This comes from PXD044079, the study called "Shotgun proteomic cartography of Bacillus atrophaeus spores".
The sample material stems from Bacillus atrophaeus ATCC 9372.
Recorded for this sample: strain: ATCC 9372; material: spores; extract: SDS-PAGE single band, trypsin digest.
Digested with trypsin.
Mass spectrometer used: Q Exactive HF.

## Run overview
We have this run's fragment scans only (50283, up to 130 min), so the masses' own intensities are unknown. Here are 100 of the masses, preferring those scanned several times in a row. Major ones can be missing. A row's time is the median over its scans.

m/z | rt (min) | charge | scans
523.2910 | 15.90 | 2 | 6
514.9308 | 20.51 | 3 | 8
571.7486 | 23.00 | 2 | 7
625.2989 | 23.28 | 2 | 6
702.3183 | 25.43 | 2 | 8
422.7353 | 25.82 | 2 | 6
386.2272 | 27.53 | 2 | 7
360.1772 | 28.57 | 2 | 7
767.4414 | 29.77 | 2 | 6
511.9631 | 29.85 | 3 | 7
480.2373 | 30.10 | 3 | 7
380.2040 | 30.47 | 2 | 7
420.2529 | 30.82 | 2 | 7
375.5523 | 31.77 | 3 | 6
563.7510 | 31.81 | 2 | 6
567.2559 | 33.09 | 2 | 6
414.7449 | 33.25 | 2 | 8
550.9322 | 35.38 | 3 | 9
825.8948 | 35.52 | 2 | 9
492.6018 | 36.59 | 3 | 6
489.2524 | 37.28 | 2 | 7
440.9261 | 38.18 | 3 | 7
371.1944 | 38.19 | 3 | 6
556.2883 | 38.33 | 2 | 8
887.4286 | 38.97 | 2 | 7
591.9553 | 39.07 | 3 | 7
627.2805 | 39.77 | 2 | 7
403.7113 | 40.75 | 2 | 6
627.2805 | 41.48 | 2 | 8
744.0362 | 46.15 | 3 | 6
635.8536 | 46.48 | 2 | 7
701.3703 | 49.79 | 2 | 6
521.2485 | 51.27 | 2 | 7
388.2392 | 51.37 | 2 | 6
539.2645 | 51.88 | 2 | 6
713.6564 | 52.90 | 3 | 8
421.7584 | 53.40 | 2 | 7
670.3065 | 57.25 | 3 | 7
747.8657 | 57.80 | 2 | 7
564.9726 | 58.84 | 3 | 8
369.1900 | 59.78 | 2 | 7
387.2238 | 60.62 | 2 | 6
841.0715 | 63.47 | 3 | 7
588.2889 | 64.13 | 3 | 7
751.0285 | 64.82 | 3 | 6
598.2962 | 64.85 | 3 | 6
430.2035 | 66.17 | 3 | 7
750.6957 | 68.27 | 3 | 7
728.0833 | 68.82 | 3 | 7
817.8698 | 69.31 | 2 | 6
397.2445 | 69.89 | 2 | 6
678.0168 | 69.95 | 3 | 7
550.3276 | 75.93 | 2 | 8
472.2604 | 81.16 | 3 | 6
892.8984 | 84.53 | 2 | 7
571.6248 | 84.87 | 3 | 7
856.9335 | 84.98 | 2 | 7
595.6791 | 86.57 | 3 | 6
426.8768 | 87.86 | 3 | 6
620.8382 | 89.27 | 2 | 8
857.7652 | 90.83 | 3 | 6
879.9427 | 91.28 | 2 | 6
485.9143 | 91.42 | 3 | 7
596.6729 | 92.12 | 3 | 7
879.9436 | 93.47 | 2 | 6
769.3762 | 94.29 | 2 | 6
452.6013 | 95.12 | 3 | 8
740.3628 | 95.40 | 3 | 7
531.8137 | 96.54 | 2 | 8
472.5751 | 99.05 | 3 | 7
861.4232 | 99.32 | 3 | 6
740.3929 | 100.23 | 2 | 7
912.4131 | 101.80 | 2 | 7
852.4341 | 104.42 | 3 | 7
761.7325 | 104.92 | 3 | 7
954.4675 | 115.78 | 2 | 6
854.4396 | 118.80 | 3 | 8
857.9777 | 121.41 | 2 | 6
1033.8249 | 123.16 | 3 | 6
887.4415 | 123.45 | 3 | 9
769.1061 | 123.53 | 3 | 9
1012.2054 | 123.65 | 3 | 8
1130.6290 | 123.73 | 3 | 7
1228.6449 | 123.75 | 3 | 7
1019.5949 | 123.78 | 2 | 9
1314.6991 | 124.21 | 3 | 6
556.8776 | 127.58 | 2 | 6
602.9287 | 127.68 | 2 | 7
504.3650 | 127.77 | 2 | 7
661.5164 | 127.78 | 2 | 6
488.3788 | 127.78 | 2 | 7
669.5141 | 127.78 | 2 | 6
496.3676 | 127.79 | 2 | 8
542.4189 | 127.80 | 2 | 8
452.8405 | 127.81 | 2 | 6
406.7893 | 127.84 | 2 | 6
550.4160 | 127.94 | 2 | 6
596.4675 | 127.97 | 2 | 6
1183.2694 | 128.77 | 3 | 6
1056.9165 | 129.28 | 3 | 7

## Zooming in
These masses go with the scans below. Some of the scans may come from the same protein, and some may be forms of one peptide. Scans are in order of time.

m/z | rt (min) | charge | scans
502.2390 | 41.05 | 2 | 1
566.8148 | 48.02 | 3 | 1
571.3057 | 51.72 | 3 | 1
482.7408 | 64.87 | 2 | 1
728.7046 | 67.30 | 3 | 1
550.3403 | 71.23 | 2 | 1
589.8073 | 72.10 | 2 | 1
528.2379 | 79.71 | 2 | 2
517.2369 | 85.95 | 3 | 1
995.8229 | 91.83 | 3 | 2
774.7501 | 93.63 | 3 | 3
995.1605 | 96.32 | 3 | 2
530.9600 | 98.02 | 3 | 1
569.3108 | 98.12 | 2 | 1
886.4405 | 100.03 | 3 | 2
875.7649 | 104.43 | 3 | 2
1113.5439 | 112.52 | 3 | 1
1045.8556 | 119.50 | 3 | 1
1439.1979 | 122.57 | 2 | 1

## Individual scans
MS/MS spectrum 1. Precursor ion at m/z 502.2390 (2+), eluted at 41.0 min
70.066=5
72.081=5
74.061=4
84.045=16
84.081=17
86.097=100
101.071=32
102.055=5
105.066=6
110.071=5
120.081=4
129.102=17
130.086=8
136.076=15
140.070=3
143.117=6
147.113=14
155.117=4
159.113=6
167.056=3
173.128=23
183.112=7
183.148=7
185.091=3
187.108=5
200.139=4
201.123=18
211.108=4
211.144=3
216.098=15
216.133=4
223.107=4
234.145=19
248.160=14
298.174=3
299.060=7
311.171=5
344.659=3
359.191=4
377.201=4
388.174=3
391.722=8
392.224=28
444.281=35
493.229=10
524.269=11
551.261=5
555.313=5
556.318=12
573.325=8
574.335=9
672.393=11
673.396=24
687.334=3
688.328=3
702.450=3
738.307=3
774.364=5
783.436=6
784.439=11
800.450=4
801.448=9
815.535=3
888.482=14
Marked peaks: a1 (101.071), y1-H2O (129.102), Imm-K-NH3 (84.081), Imm-E-H2O (84.045), Imm-Y (136.076), y1 (147.113), y2 (248.160), y4 (524.269), p-H2O++ (493.229), y1-NH3 (130.086), Imm-E (102.055), y6 (774.364), Imm-T (74.061), Imm-F (120.081), y3-H2O (359.191), y3 (377.201), y5 (687.334), b6-H2O (738.307)
Assignment: QTSYFETK, 99%
Protein: YtkD (BATR1942_13095, A0ABN3ZH54)
Probably co-isolated: LSQVEPISK (2+, m/z 500.79): b2 (201.123), y2 (234.145), y4 (444.281), y5 (573.325), y6 (672.393), y7 (800.450)

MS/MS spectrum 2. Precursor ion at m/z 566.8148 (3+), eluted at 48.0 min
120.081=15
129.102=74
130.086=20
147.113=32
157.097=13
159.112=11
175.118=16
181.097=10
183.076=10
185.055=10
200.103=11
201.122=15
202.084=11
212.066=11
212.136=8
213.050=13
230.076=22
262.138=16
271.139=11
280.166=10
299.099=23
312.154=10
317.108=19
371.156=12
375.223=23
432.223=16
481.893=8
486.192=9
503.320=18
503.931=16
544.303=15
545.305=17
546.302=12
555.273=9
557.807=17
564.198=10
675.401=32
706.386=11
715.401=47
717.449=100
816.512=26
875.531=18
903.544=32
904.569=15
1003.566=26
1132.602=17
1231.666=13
Marked peaks: -
Assignment: not identified

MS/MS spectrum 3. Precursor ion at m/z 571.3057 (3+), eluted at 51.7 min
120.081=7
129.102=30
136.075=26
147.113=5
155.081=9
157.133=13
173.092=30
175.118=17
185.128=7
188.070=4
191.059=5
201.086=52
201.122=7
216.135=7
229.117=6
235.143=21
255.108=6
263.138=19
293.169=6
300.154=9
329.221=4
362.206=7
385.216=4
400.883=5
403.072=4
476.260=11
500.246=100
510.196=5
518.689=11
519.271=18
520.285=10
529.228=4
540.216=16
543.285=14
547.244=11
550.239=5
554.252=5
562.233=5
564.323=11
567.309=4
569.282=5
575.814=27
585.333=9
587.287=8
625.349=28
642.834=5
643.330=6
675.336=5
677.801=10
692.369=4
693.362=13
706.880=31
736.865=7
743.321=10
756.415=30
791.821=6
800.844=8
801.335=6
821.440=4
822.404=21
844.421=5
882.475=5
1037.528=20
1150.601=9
Marked peaks: -
Assignment: no peptide assigned

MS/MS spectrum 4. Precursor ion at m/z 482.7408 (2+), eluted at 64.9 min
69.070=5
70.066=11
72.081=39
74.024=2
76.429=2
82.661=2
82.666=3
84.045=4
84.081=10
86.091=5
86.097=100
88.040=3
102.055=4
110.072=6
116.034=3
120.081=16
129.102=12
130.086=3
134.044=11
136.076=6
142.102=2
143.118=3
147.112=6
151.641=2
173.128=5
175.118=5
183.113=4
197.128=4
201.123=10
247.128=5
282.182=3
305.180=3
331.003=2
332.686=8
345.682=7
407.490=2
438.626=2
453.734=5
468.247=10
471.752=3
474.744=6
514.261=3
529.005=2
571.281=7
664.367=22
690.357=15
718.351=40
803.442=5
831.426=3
Marked peaks: Imm-L/I (86.097), b6 (718.351), Imm-F (120.081), a6 (690.357), y1 (134.044), b5 (571.281), y2 (247.128), a7 (803.442), Imm-E (102.055), Imm-E-H2O (84.045), b4 (514.261), b7 (831.426), Imm-D (88.040), y1-H2O (116.034)
Assignment: LREDGFID, 95%
Protein: YtkD (BATR1942_13095, A0ABN3ZH54)

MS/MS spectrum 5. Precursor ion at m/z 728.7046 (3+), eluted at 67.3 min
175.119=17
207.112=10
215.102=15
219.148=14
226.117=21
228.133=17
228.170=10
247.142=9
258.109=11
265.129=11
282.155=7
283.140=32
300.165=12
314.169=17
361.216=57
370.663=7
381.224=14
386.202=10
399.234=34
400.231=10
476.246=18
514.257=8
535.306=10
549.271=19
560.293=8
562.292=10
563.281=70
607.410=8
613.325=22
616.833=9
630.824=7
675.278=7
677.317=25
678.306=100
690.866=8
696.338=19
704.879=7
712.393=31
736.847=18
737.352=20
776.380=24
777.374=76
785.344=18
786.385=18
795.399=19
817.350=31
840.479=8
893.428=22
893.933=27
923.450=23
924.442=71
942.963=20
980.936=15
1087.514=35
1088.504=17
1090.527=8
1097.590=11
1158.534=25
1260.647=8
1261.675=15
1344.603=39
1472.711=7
Marked peaks: -
Assignment: not identified
Seems to contain ions of: GNKVDVVKGEAYFVDSNSVR (3+, m/z 728.37): y1 (175.119), b3 (300.165), y3 (361.216), b4 (399.234), y5 (562.292), y6 (677.317), b11 (1097.590)

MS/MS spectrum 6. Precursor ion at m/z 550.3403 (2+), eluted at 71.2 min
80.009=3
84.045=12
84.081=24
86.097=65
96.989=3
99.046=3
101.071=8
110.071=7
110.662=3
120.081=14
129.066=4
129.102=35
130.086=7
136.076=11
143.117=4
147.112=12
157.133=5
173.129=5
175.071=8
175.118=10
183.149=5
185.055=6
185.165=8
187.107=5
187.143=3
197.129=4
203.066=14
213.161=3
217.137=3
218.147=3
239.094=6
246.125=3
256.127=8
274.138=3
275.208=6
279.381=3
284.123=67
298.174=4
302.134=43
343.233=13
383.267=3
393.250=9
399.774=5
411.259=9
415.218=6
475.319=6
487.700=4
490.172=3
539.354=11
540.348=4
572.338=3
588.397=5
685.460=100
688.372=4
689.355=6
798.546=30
Marked peaks: y6 (685.460), b3-H2O (284.123), Imm-L/I (86.097), b3 (302.134), y1-H2O (129.102), y7 (798.546), Imm-K-NH3 (84.081), b2 (203.066), y6++ (343.233), y1 (147.112), int. PISLK (539.354), int. LPIS (411.259), int. VL-CO (185.165), a2 (175.071), y1-NH3 (130.086), y2 (275.208), b2-H2O (185.055), y4 (475.319), b4 (415.218), y7++ (399.774), int. SV (187.107), int. PIS (298.174), int. VL (213.161), a3 (274.138)
Assignment: DSVLPISLKK, 99%
Protein: YtkD (BATR1942_13095, A0ABN3ZH54)

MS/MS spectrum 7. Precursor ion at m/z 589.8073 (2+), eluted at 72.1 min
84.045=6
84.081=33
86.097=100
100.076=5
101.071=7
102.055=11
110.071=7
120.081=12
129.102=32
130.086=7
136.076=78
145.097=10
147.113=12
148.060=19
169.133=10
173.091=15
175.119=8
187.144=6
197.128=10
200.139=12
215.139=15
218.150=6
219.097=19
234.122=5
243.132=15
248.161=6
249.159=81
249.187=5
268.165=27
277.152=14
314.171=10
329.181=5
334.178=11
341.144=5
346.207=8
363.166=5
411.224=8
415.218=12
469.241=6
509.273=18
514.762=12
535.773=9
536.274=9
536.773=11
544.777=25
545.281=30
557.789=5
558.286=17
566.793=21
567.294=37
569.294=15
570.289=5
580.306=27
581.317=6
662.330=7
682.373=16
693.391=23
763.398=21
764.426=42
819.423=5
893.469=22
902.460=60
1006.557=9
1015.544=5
Marked peaks: Imm-L/I (86.097), a2 (249.159), Imm-Y (136.076), y8 (902.460), Imm-K-NH3 (84.081), y1-H2O (129.102), y6 (682.373), y5 (569.294), b2 (277.152), y1 (147.113), b3 (334.178), y3 (411.224), y1-NH3 (130.086), y2 (248.161), y9 (1015.544)
Assignment: YIGYIGTYTK, 99%
Protein: 6-phosphogluconolactonase (BATR1942_04190, A0ABN3Z899)
Probably co-isolated: ATLEALAYQAK (2+, m/z 589.82): b2 (173.091), y2 (218.150), y3 (346.207), b4 (415.218), y4 (509.273), y5 (580.306), y6 (693.391), y7 (764.426), y8 (893.469), y9 (1006.557)

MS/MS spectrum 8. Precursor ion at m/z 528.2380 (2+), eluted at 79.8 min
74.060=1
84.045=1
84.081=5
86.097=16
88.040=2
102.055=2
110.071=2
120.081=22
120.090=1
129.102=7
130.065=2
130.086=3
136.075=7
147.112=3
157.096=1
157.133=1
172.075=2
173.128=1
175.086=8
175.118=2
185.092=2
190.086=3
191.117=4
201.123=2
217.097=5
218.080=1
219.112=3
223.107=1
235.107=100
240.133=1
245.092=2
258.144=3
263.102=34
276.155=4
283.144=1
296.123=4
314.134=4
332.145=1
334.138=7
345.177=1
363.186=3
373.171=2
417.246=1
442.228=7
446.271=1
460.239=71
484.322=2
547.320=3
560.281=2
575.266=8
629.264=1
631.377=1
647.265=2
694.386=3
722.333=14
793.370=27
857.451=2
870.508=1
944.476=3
Marked peaks: a2 (235.107), y4 (460.239), b2 (263.102), y7 (793.370), Imm-F (120.081), y6 (722.333), y5 (575.266), y1-H2O (129.102), b3 (334.138), y4-H2O (442.228), Imm-K-NH3 (84.081), int. PSE (314.134), int. FA-CO (191.117), y2 (276.155), int. PSE-H2O (296.123), y3 (363.186), y1 (147.112), y2-H2O (258.144), int. FA (219.112), y1-NH3 (130.086), b2-H2O (245.092), a1 (88.040), int. PS (185.092), Imm-E (102.055), Imm-E-H2O (84.045), y3-H2O (345.177), int. PS-CO (157.096)
Assignment: DFAFDPSEK, 99%
Protein: 6-phosphogluconolactonase (BATR1942_04190, A0ABN3Z899)

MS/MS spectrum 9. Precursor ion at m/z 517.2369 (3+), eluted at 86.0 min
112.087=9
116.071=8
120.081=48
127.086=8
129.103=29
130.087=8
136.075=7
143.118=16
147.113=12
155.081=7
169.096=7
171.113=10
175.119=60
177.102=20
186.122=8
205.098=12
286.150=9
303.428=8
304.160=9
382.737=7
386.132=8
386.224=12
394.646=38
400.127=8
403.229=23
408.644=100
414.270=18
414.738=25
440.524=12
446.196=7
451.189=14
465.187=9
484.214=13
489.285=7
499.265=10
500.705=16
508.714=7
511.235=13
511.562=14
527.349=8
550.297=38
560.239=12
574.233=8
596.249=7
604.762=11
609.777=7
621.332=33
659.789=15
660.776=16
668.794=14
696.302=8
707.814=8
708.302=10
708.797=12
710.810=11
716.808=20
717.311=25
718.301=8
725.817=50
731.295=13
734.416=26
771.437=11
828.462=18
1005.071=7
Marked peaks: y1 (175.119), y12++ (725.817), Imm-F (120.081), y4 (550.297), y5 (621.332), y6 (734.416), y12-NH3++ (717.311), y3 (403.229), y12-H2O++ (716.808), y11-H2O++ (659.789), y11++ (668.794), p-NH3+++ (511.562), p-H2O+++ (511.235), y12+++ (484.214), y10++ (604.762), Imm-R-NH3 (112.087), y2-H2O (286.150), y2 (304.160), a2 (186.122), Imm-Y (136.075), y11+++ (446.196), y10-NH3++ (596.249)
Assignment: VNQYSGELAFVER + a calcium ion in place of two protons (+37.947 Da) (site open), 90%
Protein: 6-phosphogluconolactonase (BATR1942_04190, A0ABN3Z899)

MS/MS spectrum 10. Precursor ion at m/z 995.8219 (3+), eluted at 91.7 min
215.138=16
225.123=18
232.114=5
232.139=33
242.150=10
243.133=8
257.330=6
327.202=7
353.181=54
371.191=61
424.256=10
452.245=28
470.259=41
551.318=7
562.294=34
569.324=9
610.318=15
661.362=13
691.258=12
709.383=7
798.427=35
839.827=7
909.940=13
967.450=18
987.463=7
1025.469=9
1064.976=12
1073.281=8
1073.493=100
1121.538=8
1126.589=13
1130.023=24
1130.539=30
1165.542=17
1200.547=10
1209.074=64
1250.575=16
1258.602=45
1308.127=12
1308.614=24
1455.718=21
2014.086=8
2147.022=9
Marked peaks: y20++ (1073.493), y23++ (1209.074), b3 (371.191), b3-H2O (353.181), y24++ (1258.602), b4 (470.259), y7 (798.427), y5 (562.294), y2 (232.139), b4-H2O (452.245), y21++ (1130.023), y14 (1455.718), y18++ (967.450), b2-H2O (225.123), y22++ (1165.542), a2 (215.138), y6 (661.362), y11 (1126.589), y17++ (909.940), y25++ (1308.127), int. PDDFTD (691.258), y20-NH3++ (1064.976), int. IQ (242.150), y23-NH3++ (1200.547), b5 (569.324), b2 (243.133), y21-NH3++ (1121.538), b7-H2O (709.383), b5-H2O (551.318), int. QVV (327.202)
Assignment: EIQVVSALPDDFTDNSQGSAIHVSKDGR, 99%
Protein: 6-phosphogluconolactonase (BATR1942_04190, A0ABN3Z899)

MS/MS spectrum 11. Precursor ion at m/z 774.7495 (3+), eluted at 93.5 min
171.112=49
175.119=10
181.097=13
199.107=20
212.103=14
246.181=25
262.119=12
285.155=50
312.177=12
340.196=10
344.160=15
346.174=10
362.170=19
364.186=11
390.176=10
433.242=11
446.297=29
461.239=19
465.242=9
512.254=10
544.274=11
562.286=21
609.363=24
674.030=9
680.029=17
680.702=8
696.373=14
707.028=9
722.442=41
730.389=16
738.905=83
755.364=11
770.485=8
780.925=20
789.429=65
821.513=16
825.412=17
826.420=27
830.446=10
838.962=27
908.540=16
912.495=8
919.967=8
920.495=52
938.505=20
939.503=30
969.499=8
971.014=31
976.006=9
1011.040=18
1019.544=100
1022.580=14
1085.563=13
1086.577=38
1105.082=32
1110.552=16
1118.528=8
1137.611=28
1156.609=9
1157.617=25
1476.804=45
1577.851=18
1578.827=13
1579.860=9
Marked peaks: y18++ (1019.544), y13++ (738.905), y14++ (789.429), y16++ (920.495), b3 (285.155), b2 (171.112), y13 (1476.804), y6 (722.442), y20++ (1105.082), y17++ (971.014), y4 (446.297), y10 (1137.611), y15++ (838.962), y2 (246.181), y5 (609.363), int. PTYVT (562.286), y14-NH3++ (780.925), int. PT (199.107), int. PTYV (461.239), int. PTY (362.170), y18-NH3++ (1011.040), y14 (1577.851), y18+++ (680.029), y7 (821.513), y13-NH3++ (730.389), y8 (908.540), int. PTY-H2O (344.160), int. NP (212.103), y9 (1022.580), int. PT-H2O (181.097), int. TYV (364.186), int. PNK (340.196), y15-NH3++ (830.446), int. TYV-H2O (346.174), b5-H2O (465.242)
Assignment: LGNPTYVTPNKDNSVLYSIVK, 99%
Protein: 6-phosphogluconolactonase (BATR1942_04190, A0ABN3Z899)
Probably co-isolated: FNQAFIEAIAEHR (2+, m/z 773.39): y1 (175.119), b2 (262.119), y2 (312.177), b3 (390.176), y4 (512.254), y6 (696.373), y8 (938.505), y10 (1156.609)

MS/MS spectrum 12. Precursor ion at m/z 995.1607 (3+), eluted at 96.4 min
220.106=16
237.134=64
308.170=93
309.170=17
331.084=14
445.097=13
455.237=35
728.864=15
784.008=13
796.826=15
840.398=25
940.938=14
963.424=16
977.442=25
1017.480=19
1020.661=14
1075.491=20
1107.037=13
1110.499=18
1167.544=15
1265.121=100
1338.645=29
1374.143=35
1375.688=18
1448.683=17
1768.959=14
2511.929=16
Marked peaks: y25++ (1265.121), b3 (308.170), b2 (237.134), b4 (455.237), y26++ (1338.645), y8 (840.398), y9 (977.442), y20++ (1017.480), y22++ (1110.499), y14 (1448.683), b22-H2O++ (1107.037)
Assignment: VHAFPVLADGSLEQAVTEAAHSGTGPHER, 90%
Protein: 6-phosphogluconolactonase (BATR1942_04190, A0ABN3Z899)

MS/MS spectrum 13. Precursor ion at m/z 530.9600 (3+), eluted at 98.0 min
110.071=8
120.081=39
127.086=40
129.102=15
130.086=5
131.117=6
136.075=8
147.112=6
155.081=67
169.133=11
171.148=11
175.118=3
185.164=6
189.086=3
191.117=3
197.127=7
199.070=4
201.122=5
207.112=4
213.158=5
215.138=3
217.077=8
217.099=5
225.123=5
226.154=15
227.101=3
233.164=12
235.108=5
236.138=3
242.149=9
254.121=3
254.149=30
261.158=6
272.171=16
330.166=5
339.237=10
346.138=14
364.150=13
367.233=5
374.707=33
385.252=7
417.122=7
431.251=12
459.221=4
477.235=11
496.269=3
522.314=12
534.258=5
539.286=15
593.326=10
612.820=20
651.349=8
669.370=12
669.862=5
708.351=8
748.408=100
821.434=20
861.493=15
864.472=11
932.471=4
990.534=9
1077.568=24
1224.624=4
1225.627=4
Marked peaks: y6 (748.408), b2 (155.081), a2 (127.086), Imm-F (120.081), y6++ (374.707), b3 (254.149), y9 (1077.568), y10++ (612.820), y2 (272.171), y9++ (539.286), y7 (861.493), a3 (226.154), int. FSE-H2O (346.138), int. FSE (364.150), y7++ (431.251), int. LF-CO (233.164), y4 (522.314), int. LFSE (477.235), int. PV-CO (169.133), a4 (339.237), y8 (990.534), Imm-H (110.071), y5 (651.349), y3 (385.252), int. PV (197.127), int. LF (261.158), int. VL-CO (185.164), int. VL (213.158), int. SEL (330.166), b4 (367.233), int. FS (235.108), y10 M+1 (1225.627), y10 (1224.624), int. FS-CO (207.112), b3-H2O (236.138), y1 (175.118), int. PE (227.101)
Assignment: GPVLFSELPEHLPR, 99%
Protein: YtkD (BATR1942_13095, A0ABN3ZH54)

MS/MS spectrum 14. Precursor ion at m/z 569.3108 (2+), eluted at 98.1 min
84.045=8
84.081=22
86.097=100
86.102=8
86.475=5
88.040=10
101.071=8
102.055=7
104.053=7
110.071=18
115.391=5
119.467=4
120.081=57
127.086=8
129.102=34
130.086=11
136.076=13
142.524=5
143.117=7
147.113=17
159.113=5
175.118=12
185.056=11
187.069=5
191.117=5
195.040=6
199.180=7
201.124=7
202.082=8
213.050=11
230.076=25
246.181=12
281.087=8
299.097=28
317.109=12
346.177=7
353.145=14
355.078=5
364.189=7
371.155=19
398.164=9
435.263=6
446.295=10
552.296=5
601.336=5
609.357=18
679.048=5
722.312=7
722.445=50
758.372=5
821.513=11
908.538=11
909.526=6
Compared with scan 11, the neutral mass is about 1184.62 Da lighter. Recurring here: scan 11's y2, y4, y5, y6, y7 and y8.
Marked peaks: Imm-L/I (86.097), y6 (722.445), y1-H2O (129.102), b3-H2O (299.097), b2 (230.076), Imm-K-NH3 (84.081), y5 (609.357), y1 (147.113), Imm-Y (136.076), b3 (317.109), y2 (246.181), y1-NH3 (130.086), y7 (821.513), b2-NH3 (213.050), y8 (908.538), a1 (88.040), y4 (446.295), b4-H2O (398.164), a2 (202.082), int. LYS-H2O (346.177), int. LYS (364.189), int. SI (201.124)
Assignment: DNSVLYSIVK, 99%
Protein: 6-phosphogluconolactonase (BATR1942_04190, A0ABN3Z899)

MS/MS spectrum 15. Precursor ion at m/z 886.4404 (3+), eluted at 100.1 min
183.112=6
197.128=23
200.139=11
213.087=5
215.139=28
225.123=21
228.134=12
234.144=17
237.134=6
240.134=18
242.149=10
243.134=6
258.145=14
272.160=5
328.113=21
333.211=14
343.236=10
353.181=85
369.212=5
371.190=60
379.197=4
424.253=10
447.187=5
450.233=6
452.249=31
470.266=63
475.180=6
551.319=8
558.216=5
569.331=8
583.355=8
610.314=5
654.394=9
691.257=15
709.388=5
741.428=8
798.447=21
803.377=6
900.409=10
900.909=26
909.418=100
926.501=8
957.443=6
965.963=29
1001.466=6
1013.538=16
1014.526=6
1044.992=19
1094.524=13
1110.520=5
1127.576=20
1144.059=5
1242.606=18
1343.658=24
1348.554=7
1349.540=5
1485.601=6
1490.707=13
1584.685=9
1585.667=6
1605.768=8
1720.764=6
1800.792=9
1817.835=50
Compared with scan 10, the neutral mass is about 328.14 Da lighter. Shared peaks include scan 10's b2, b3, b4 and b5. Shifted by that mass, divided by the ion's charge: scan 10's y5 to 234.144 (y2 here), y6 to 333.211 (y3 here), y11 to 798.447 (y8 here), y14 to 1127.576 (y11 here), y18++ to 803.377 (y15++ here).
Marked peaks: y17++ (909.418), b3-H2O (353.181), b4 (470.266), b3 (371.190), y17 (1817.835), b4-H2O (452.249), y18++ (965.963), a2 (215.139), y17-NH3++ (900.909), y13 (1343.658), b2-H2O (225.123), int. PDD (328.113), y8 (798.447), y11 (1127.576), y20++ (1044.992), int. VSA-H2O (240.134), y12 (1242.606), y2 (234.144), y10 (1013.538), int. PDDFTD (691.257), int. VSA (258.145), y3 (333.211), y21++ (1094.524), y14 (1490.707), int. QV (228.134), int. QV-CO (200.139), y17-H2O++ (900.409), int. IQ (242.149), y6 (654.394), y17-NH3 (1800.792), b5-H2O (551.319), y9 (926.501), y5 (583.355), y15 (1605.768), y7 (741.428), b5 (569.331), int. HV (237.134), y19++ (1001.466), b2 (243.134), int. PDDF (475.180), y16 (1720.764), y18-NH3++ (957.443), y15++ (803.377), int. PD (213.087), int. SAL (272.160), b7-H2O (709.388), int. SALP (369.212), y22++ (1144.059)
Assignment: EIQVVSALPDDFTDNSQGSAIHVSK, 99%
Protein: 6-phosphogluconolactonase (BATR1942_04190, A0ABN3Z899)

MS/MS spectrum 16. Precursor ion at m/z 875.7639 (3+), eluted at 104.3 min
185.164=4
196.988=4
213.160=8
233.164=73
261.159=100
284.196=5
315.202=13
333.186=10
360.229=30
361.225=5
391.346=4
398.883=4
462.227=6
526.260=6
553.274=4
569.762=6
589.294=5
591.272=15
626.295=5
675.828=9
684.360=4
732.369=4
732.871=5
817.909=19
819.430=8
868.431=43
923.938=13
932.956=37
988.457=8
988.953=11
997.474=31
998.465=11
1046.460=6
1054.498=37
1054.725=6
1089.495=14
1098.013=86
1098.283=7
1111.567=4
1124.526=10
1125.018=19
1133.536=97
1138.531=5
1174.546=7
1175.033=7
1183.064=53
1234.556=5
Marked peaks: b2 (261.159), y20++ (1133.536), y19++ (1098.013), a2 (233.164), y21++ (1183.064), y15++ (868.431), y18++ (1054.498), y16++ (932.956), y17++ (997.474), b3 (360.229), y20-NH3++ (1125.018), y14++ (817.909), y5 (591.272), y19-NH3++ (1089.495), y16-H2O++ (923.938), y17-NH3++ (988.953), y3 (333.186), y20-H2O++ (1124.526), y11++ (675.828), y17-H2O++ (988.457), int. LV (213.160), y21-NH3++ (1174.546), y4 (462.227), y9++ (569.762), y10-NH3 (1234.556), int. LVA (284.196), y10++ (626.295), y9 (1138.531), y12++ M+1 (732.871), y12++ (732.369), int. LV-CO (185.164)
Assignment: FLVASNEETGNLVLFERDEETGR, 99%
Protein: 6-phosphogluconolactonase (BATR1942_04190, A0ABN3Z899)

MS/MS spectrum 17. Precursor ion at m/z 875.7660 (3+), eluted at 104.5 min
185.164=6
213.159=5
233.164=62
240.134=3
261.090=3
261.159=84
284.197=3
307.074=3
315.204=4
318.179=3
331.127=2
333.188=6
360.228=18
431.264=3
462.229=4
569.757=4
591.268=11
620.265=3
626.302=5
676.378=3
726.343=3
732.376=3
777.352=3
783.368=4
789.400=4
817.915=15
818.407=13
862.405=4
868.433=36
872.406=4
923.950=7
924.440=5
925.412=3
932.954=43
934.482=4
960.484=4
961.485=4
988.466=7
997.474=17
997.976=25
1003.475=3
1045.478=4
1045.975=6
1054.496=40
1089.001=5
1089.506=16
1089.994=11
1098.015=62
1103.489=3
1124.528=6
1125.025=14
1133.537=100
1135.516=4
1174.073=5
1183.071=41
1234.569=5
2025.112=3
The same precursor as scan 16 and at about the same time. Shared peaks include that scan's y14++, y15++, y16++, y17++, y18++, y19++, y20++ and y21++.
Marked peaks: y20++ (1133.537), b2 (261.159), y19++ (1098.015), a2 (233.164), y16++ (932.954), y21++ (1183.071), y18++ (1054.496), y15++ (868.433), y17++ M+1 (997.976), b3 (360.228), y17++ (997.474), y19-NH3++ (1089.506), y14++ (817.915), y20-NH3++ (1125.025), y5 (591.268), y16-H2O++ (923.950), y17-H2O++ (988.466), y3 (333.188), y20-H2O++ (1124.528), y18-NH3++ (1045.975), int. LV-CO (185.164), y10-NH3 (1234.569), y10++ (626.302), y21-H2O++ (1174.073), int. LV (213.159), y19-H2O++ (1089.001), y16-NH3++ (924.440), y13++ (789.400), y4 (462.229), y18-H2O++ (1045.478), y7 (862.405), y9++ (569.757), b8-H2O (872.406), b17++ (960.484), b4 (431.264), int. LVA (284.197), y12++ (732.376), int. SNE (331.127)
Assignment: FLVASNEETGNLVLFERDEETGR, 99%
Protein: 6-phosphogluconolactonase (BATR1942_04190, A0ABN3Z899)

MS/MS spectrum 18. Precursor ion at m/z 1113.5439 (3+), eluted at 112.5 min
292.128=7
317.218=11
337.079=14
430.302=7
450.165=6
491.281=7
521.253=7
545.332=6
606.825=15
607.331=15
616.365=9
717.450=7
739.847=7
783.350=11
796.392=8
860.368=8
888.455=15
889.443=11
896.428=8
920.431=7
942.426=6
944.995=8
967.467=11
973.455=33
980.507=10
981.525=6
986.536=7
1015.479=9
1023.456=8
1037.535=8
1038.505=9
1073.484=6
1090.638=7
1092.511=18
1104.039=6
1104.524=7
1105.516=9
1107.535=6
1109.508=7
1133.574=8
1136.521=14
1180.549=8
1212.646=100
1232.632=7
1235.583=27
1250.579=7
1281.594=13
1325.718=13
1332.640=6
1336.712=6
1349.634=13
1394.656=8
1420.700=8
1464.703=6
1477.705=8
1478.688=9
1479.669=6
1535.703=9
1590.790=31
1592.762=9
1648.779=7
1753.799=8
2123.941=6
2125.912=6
Marked peaks: y11 (1212.646), b9 (973.455), b11 (1235.583), y11++ M+1 (607.331), y11++ (606.825), b10 (1136.521), b12 (1349.634), y12 (1325.718), y3 (317.218), y6 (616.365), b13 (1478.688), b8 (860.368), y9 (986.536), b13++ (739.847), y4 (430.302), b16++ (942.426), y5 (545.332)
Assignment: MHGLGNSYIYVNQ(deam)FEEQLPEEQLADIAVK selected as M+2, 35%; or MHGLGNSYIYVNQFEEQLPEEQLADIAVK selected as M+3, 25%; or MHGLGNSYIYVNQFEEQ(deam)LPEEQLADIAVK selected as M+2, 20%; or MHGLGNSYIYVN(deam)QFEEQLPEEQLADIAVK selected as M+2, 5%
A deamidated peptide is hard to tell from a heavier isotope of the unmodified one.
Protein: Diaminopimelate epimerase (dapF, A0ABM5M0M9)

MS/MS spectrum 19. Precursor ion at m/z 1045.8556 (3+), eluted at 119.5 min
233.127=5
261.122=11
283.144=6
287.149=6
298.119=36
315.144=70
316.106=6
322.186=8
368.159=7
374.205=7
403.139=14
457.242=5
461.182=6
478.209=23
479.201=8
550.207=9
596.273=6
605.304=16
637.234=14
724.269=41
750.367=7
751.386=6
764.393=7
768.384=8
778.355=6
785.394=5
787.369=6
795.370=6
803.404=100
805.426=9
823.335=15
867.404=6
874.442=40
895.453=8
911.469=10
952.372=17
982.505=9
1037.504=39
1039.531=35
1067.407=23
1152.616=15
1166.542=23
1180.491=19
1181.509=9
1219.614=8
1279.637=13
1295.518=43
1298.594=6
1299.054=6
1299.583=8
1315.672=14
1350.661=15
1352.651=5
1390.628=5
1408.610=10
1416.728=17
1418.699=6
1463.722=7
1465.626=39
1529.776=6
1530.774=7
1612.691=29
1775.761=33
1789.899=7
Marked peaks: y7 (803.404), y8 (874.442), y9 (1037.504), p-H2O+++ (1039.531), y10 (1166.542), y5 (605.304), y12 (1350.661), y11 (1279.637), y2 (322.186), b6 (768.384), b6-H2O (750.367), b13-NH3++ (778.355), y7-H2O (785.394)
Assignment: EKYAYIMTELSNEVIALEYAPTPGEFR selected as M+1, 85%; or another sequence or form, 15%
Protein: 6-phosphogluconolactonase (BATR1942_04190, A0ABN3Z899)

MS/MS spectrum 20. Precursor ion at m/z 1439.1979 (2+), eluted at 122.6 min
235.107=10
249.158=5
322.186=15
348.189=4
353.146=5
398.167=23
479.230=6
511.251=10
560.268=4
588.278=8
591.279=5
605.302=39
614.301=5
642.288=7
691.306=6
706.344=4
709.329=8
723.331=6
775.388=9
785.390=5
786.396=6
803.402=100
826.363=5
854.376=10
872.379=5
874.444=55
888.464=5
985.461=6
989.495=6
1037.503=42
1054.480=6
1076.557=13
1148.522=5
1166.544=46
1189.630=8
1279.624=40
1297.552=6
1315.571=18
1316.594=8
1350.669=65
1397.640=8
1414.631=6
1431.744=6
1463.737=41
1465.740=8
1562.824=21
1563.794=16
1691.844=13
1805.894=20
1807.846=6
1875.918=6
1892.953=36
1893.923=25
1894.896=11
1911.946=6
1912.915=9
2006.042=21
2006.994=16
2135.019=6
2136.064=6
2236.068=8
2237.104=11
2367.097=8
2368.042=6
Marked peaks: y7 (803.402), y12 (1350.669), y8 (874.444), y10 (1166.544), y9 (1037.503), y13 (1463.737), y11 (1279.624), y5 (605.302), y17 (1892.953), b3 (398.167), y14 (1562.824), y18 (2006.042), y16 (1805.894), b11 (1315.571), y2 (322.186), y15 (1691.844), b2 (235.107), b7-H2O (854.376), b4 (511.251), y20 (2236.068), y21 (2367.097), y5-NH3 (588.278), b12-NH3 (1397.640), b5 (642.288), b9-H2O (1054.480), y19 (2135.019), b12 (1414.631), y17-NH3 (1875.918), b11-H2O (1297.552), b8 (985.461), int. AYIM (479.230), b7 (872.379), y10-H2O (1148.522), y7-H2O (785.390), a5 (614.301), y6 (706.344), int. AYI (348.189)
Assignment: YAYIMTELSNEVIALEYAPTPGEFR, 99%
Protein: 6-phosphogluconolactonase (BATR1942_04190, A0ABN3Z899)

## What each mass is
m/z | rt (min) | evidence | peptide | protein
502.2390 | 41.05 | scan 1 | QTSYFETK | YtkD (A0ABN3ZH54)
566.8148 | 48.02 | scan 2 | no label | -
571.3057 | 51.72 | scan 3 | no label | -
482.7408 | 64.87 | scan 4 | LREDGFID | YtkD (A0ABN3ZH54)
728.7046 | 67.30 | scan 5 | no label | -
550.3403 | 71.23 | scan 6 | DSVLPISLKK | YtkD (A0ABN3ZH54)
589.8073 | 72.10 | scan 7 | YIGYIGTYTK | 6-phosphogluconolactonase (A0ABN3Z899)
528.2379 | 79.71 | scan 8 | DFAFDPSEK | 6-phosphogluconolactonase (A0ABN3Z899)
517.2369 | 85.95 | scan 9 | VNQYSGELAFVER, carrying a calcium ion in place of two protons (+37.947 Da) at an undetermined site | 6-phosphogluconolactonase (A0ABN3Z899)
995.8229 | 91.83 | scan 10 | EIQVVSALPDDFTDNSQGSAIHVSKDGR | 6-phosphogluconolactonase (A0ABN3Z899)
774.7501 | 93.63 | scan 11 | LGNPTYVTPNKDNSVLYSIVK | 6-phosphogluconolactonase (A0ABN3Z899)
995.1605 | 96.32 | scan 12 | VHAFPVLADGSLEQAVTEAAHSGTGPHER | 6-phosphogluconolactonase (A0ABN3Z899)
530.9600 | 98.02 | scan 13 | GPVLFSELPEHLPR | YtkD (A0ABN3ZH54)
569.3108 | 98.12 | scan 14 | DNSVLYSIVK | 6-phosphogluconolactonase (A0ABN3Z899)
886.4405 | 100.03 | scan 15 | EIQVVSALPDDFTDNSQGSAIHVSK | 6-phosphogluconolactonase (A0ABN3Z899)
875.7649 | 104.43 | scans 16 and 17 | FLVASNEETGNLVLFERDEETGR | 6-phosphogluconolactonase (A0ABN3Z899)
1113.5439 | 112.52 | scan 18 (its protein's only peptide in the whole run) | MHGLGNSYIYVNQ(deam)FEEQLPEEQLADIAVK selected as M+2 (uncertain) | dapF (rests on one peptide)
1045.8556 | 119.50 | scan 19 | EKYAYIMTELSNEVIALEYAPTPGEFR selected as M+1 | 6-phosphogluconolactonase (A0ABN3Z899)
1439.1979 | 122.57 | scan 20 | YAYIMTELSNEVIALEYAPTPGEFR | 6-phosphogluconolactonase (A0ABN3Z899)

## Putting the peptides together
- Scans 1, 4, 6 and 13: 4 peptides of YtkD (BATR1942_13095, A0ABN3ZH54). These scans cover residues 110-131 and 141-158 of its 158 residues.
- Scans 7, 8, 9, 10, 11, 12, 14, 15, 16, 17, 19 and 20: 11 peptides of 6-phosphogluconolactonase (BATR1942_04190, A0ABN3Z899). These scans cover residues 4-13, 40-60, 114-142, 203-257, 274-286 and 296-327 of its 349 residues.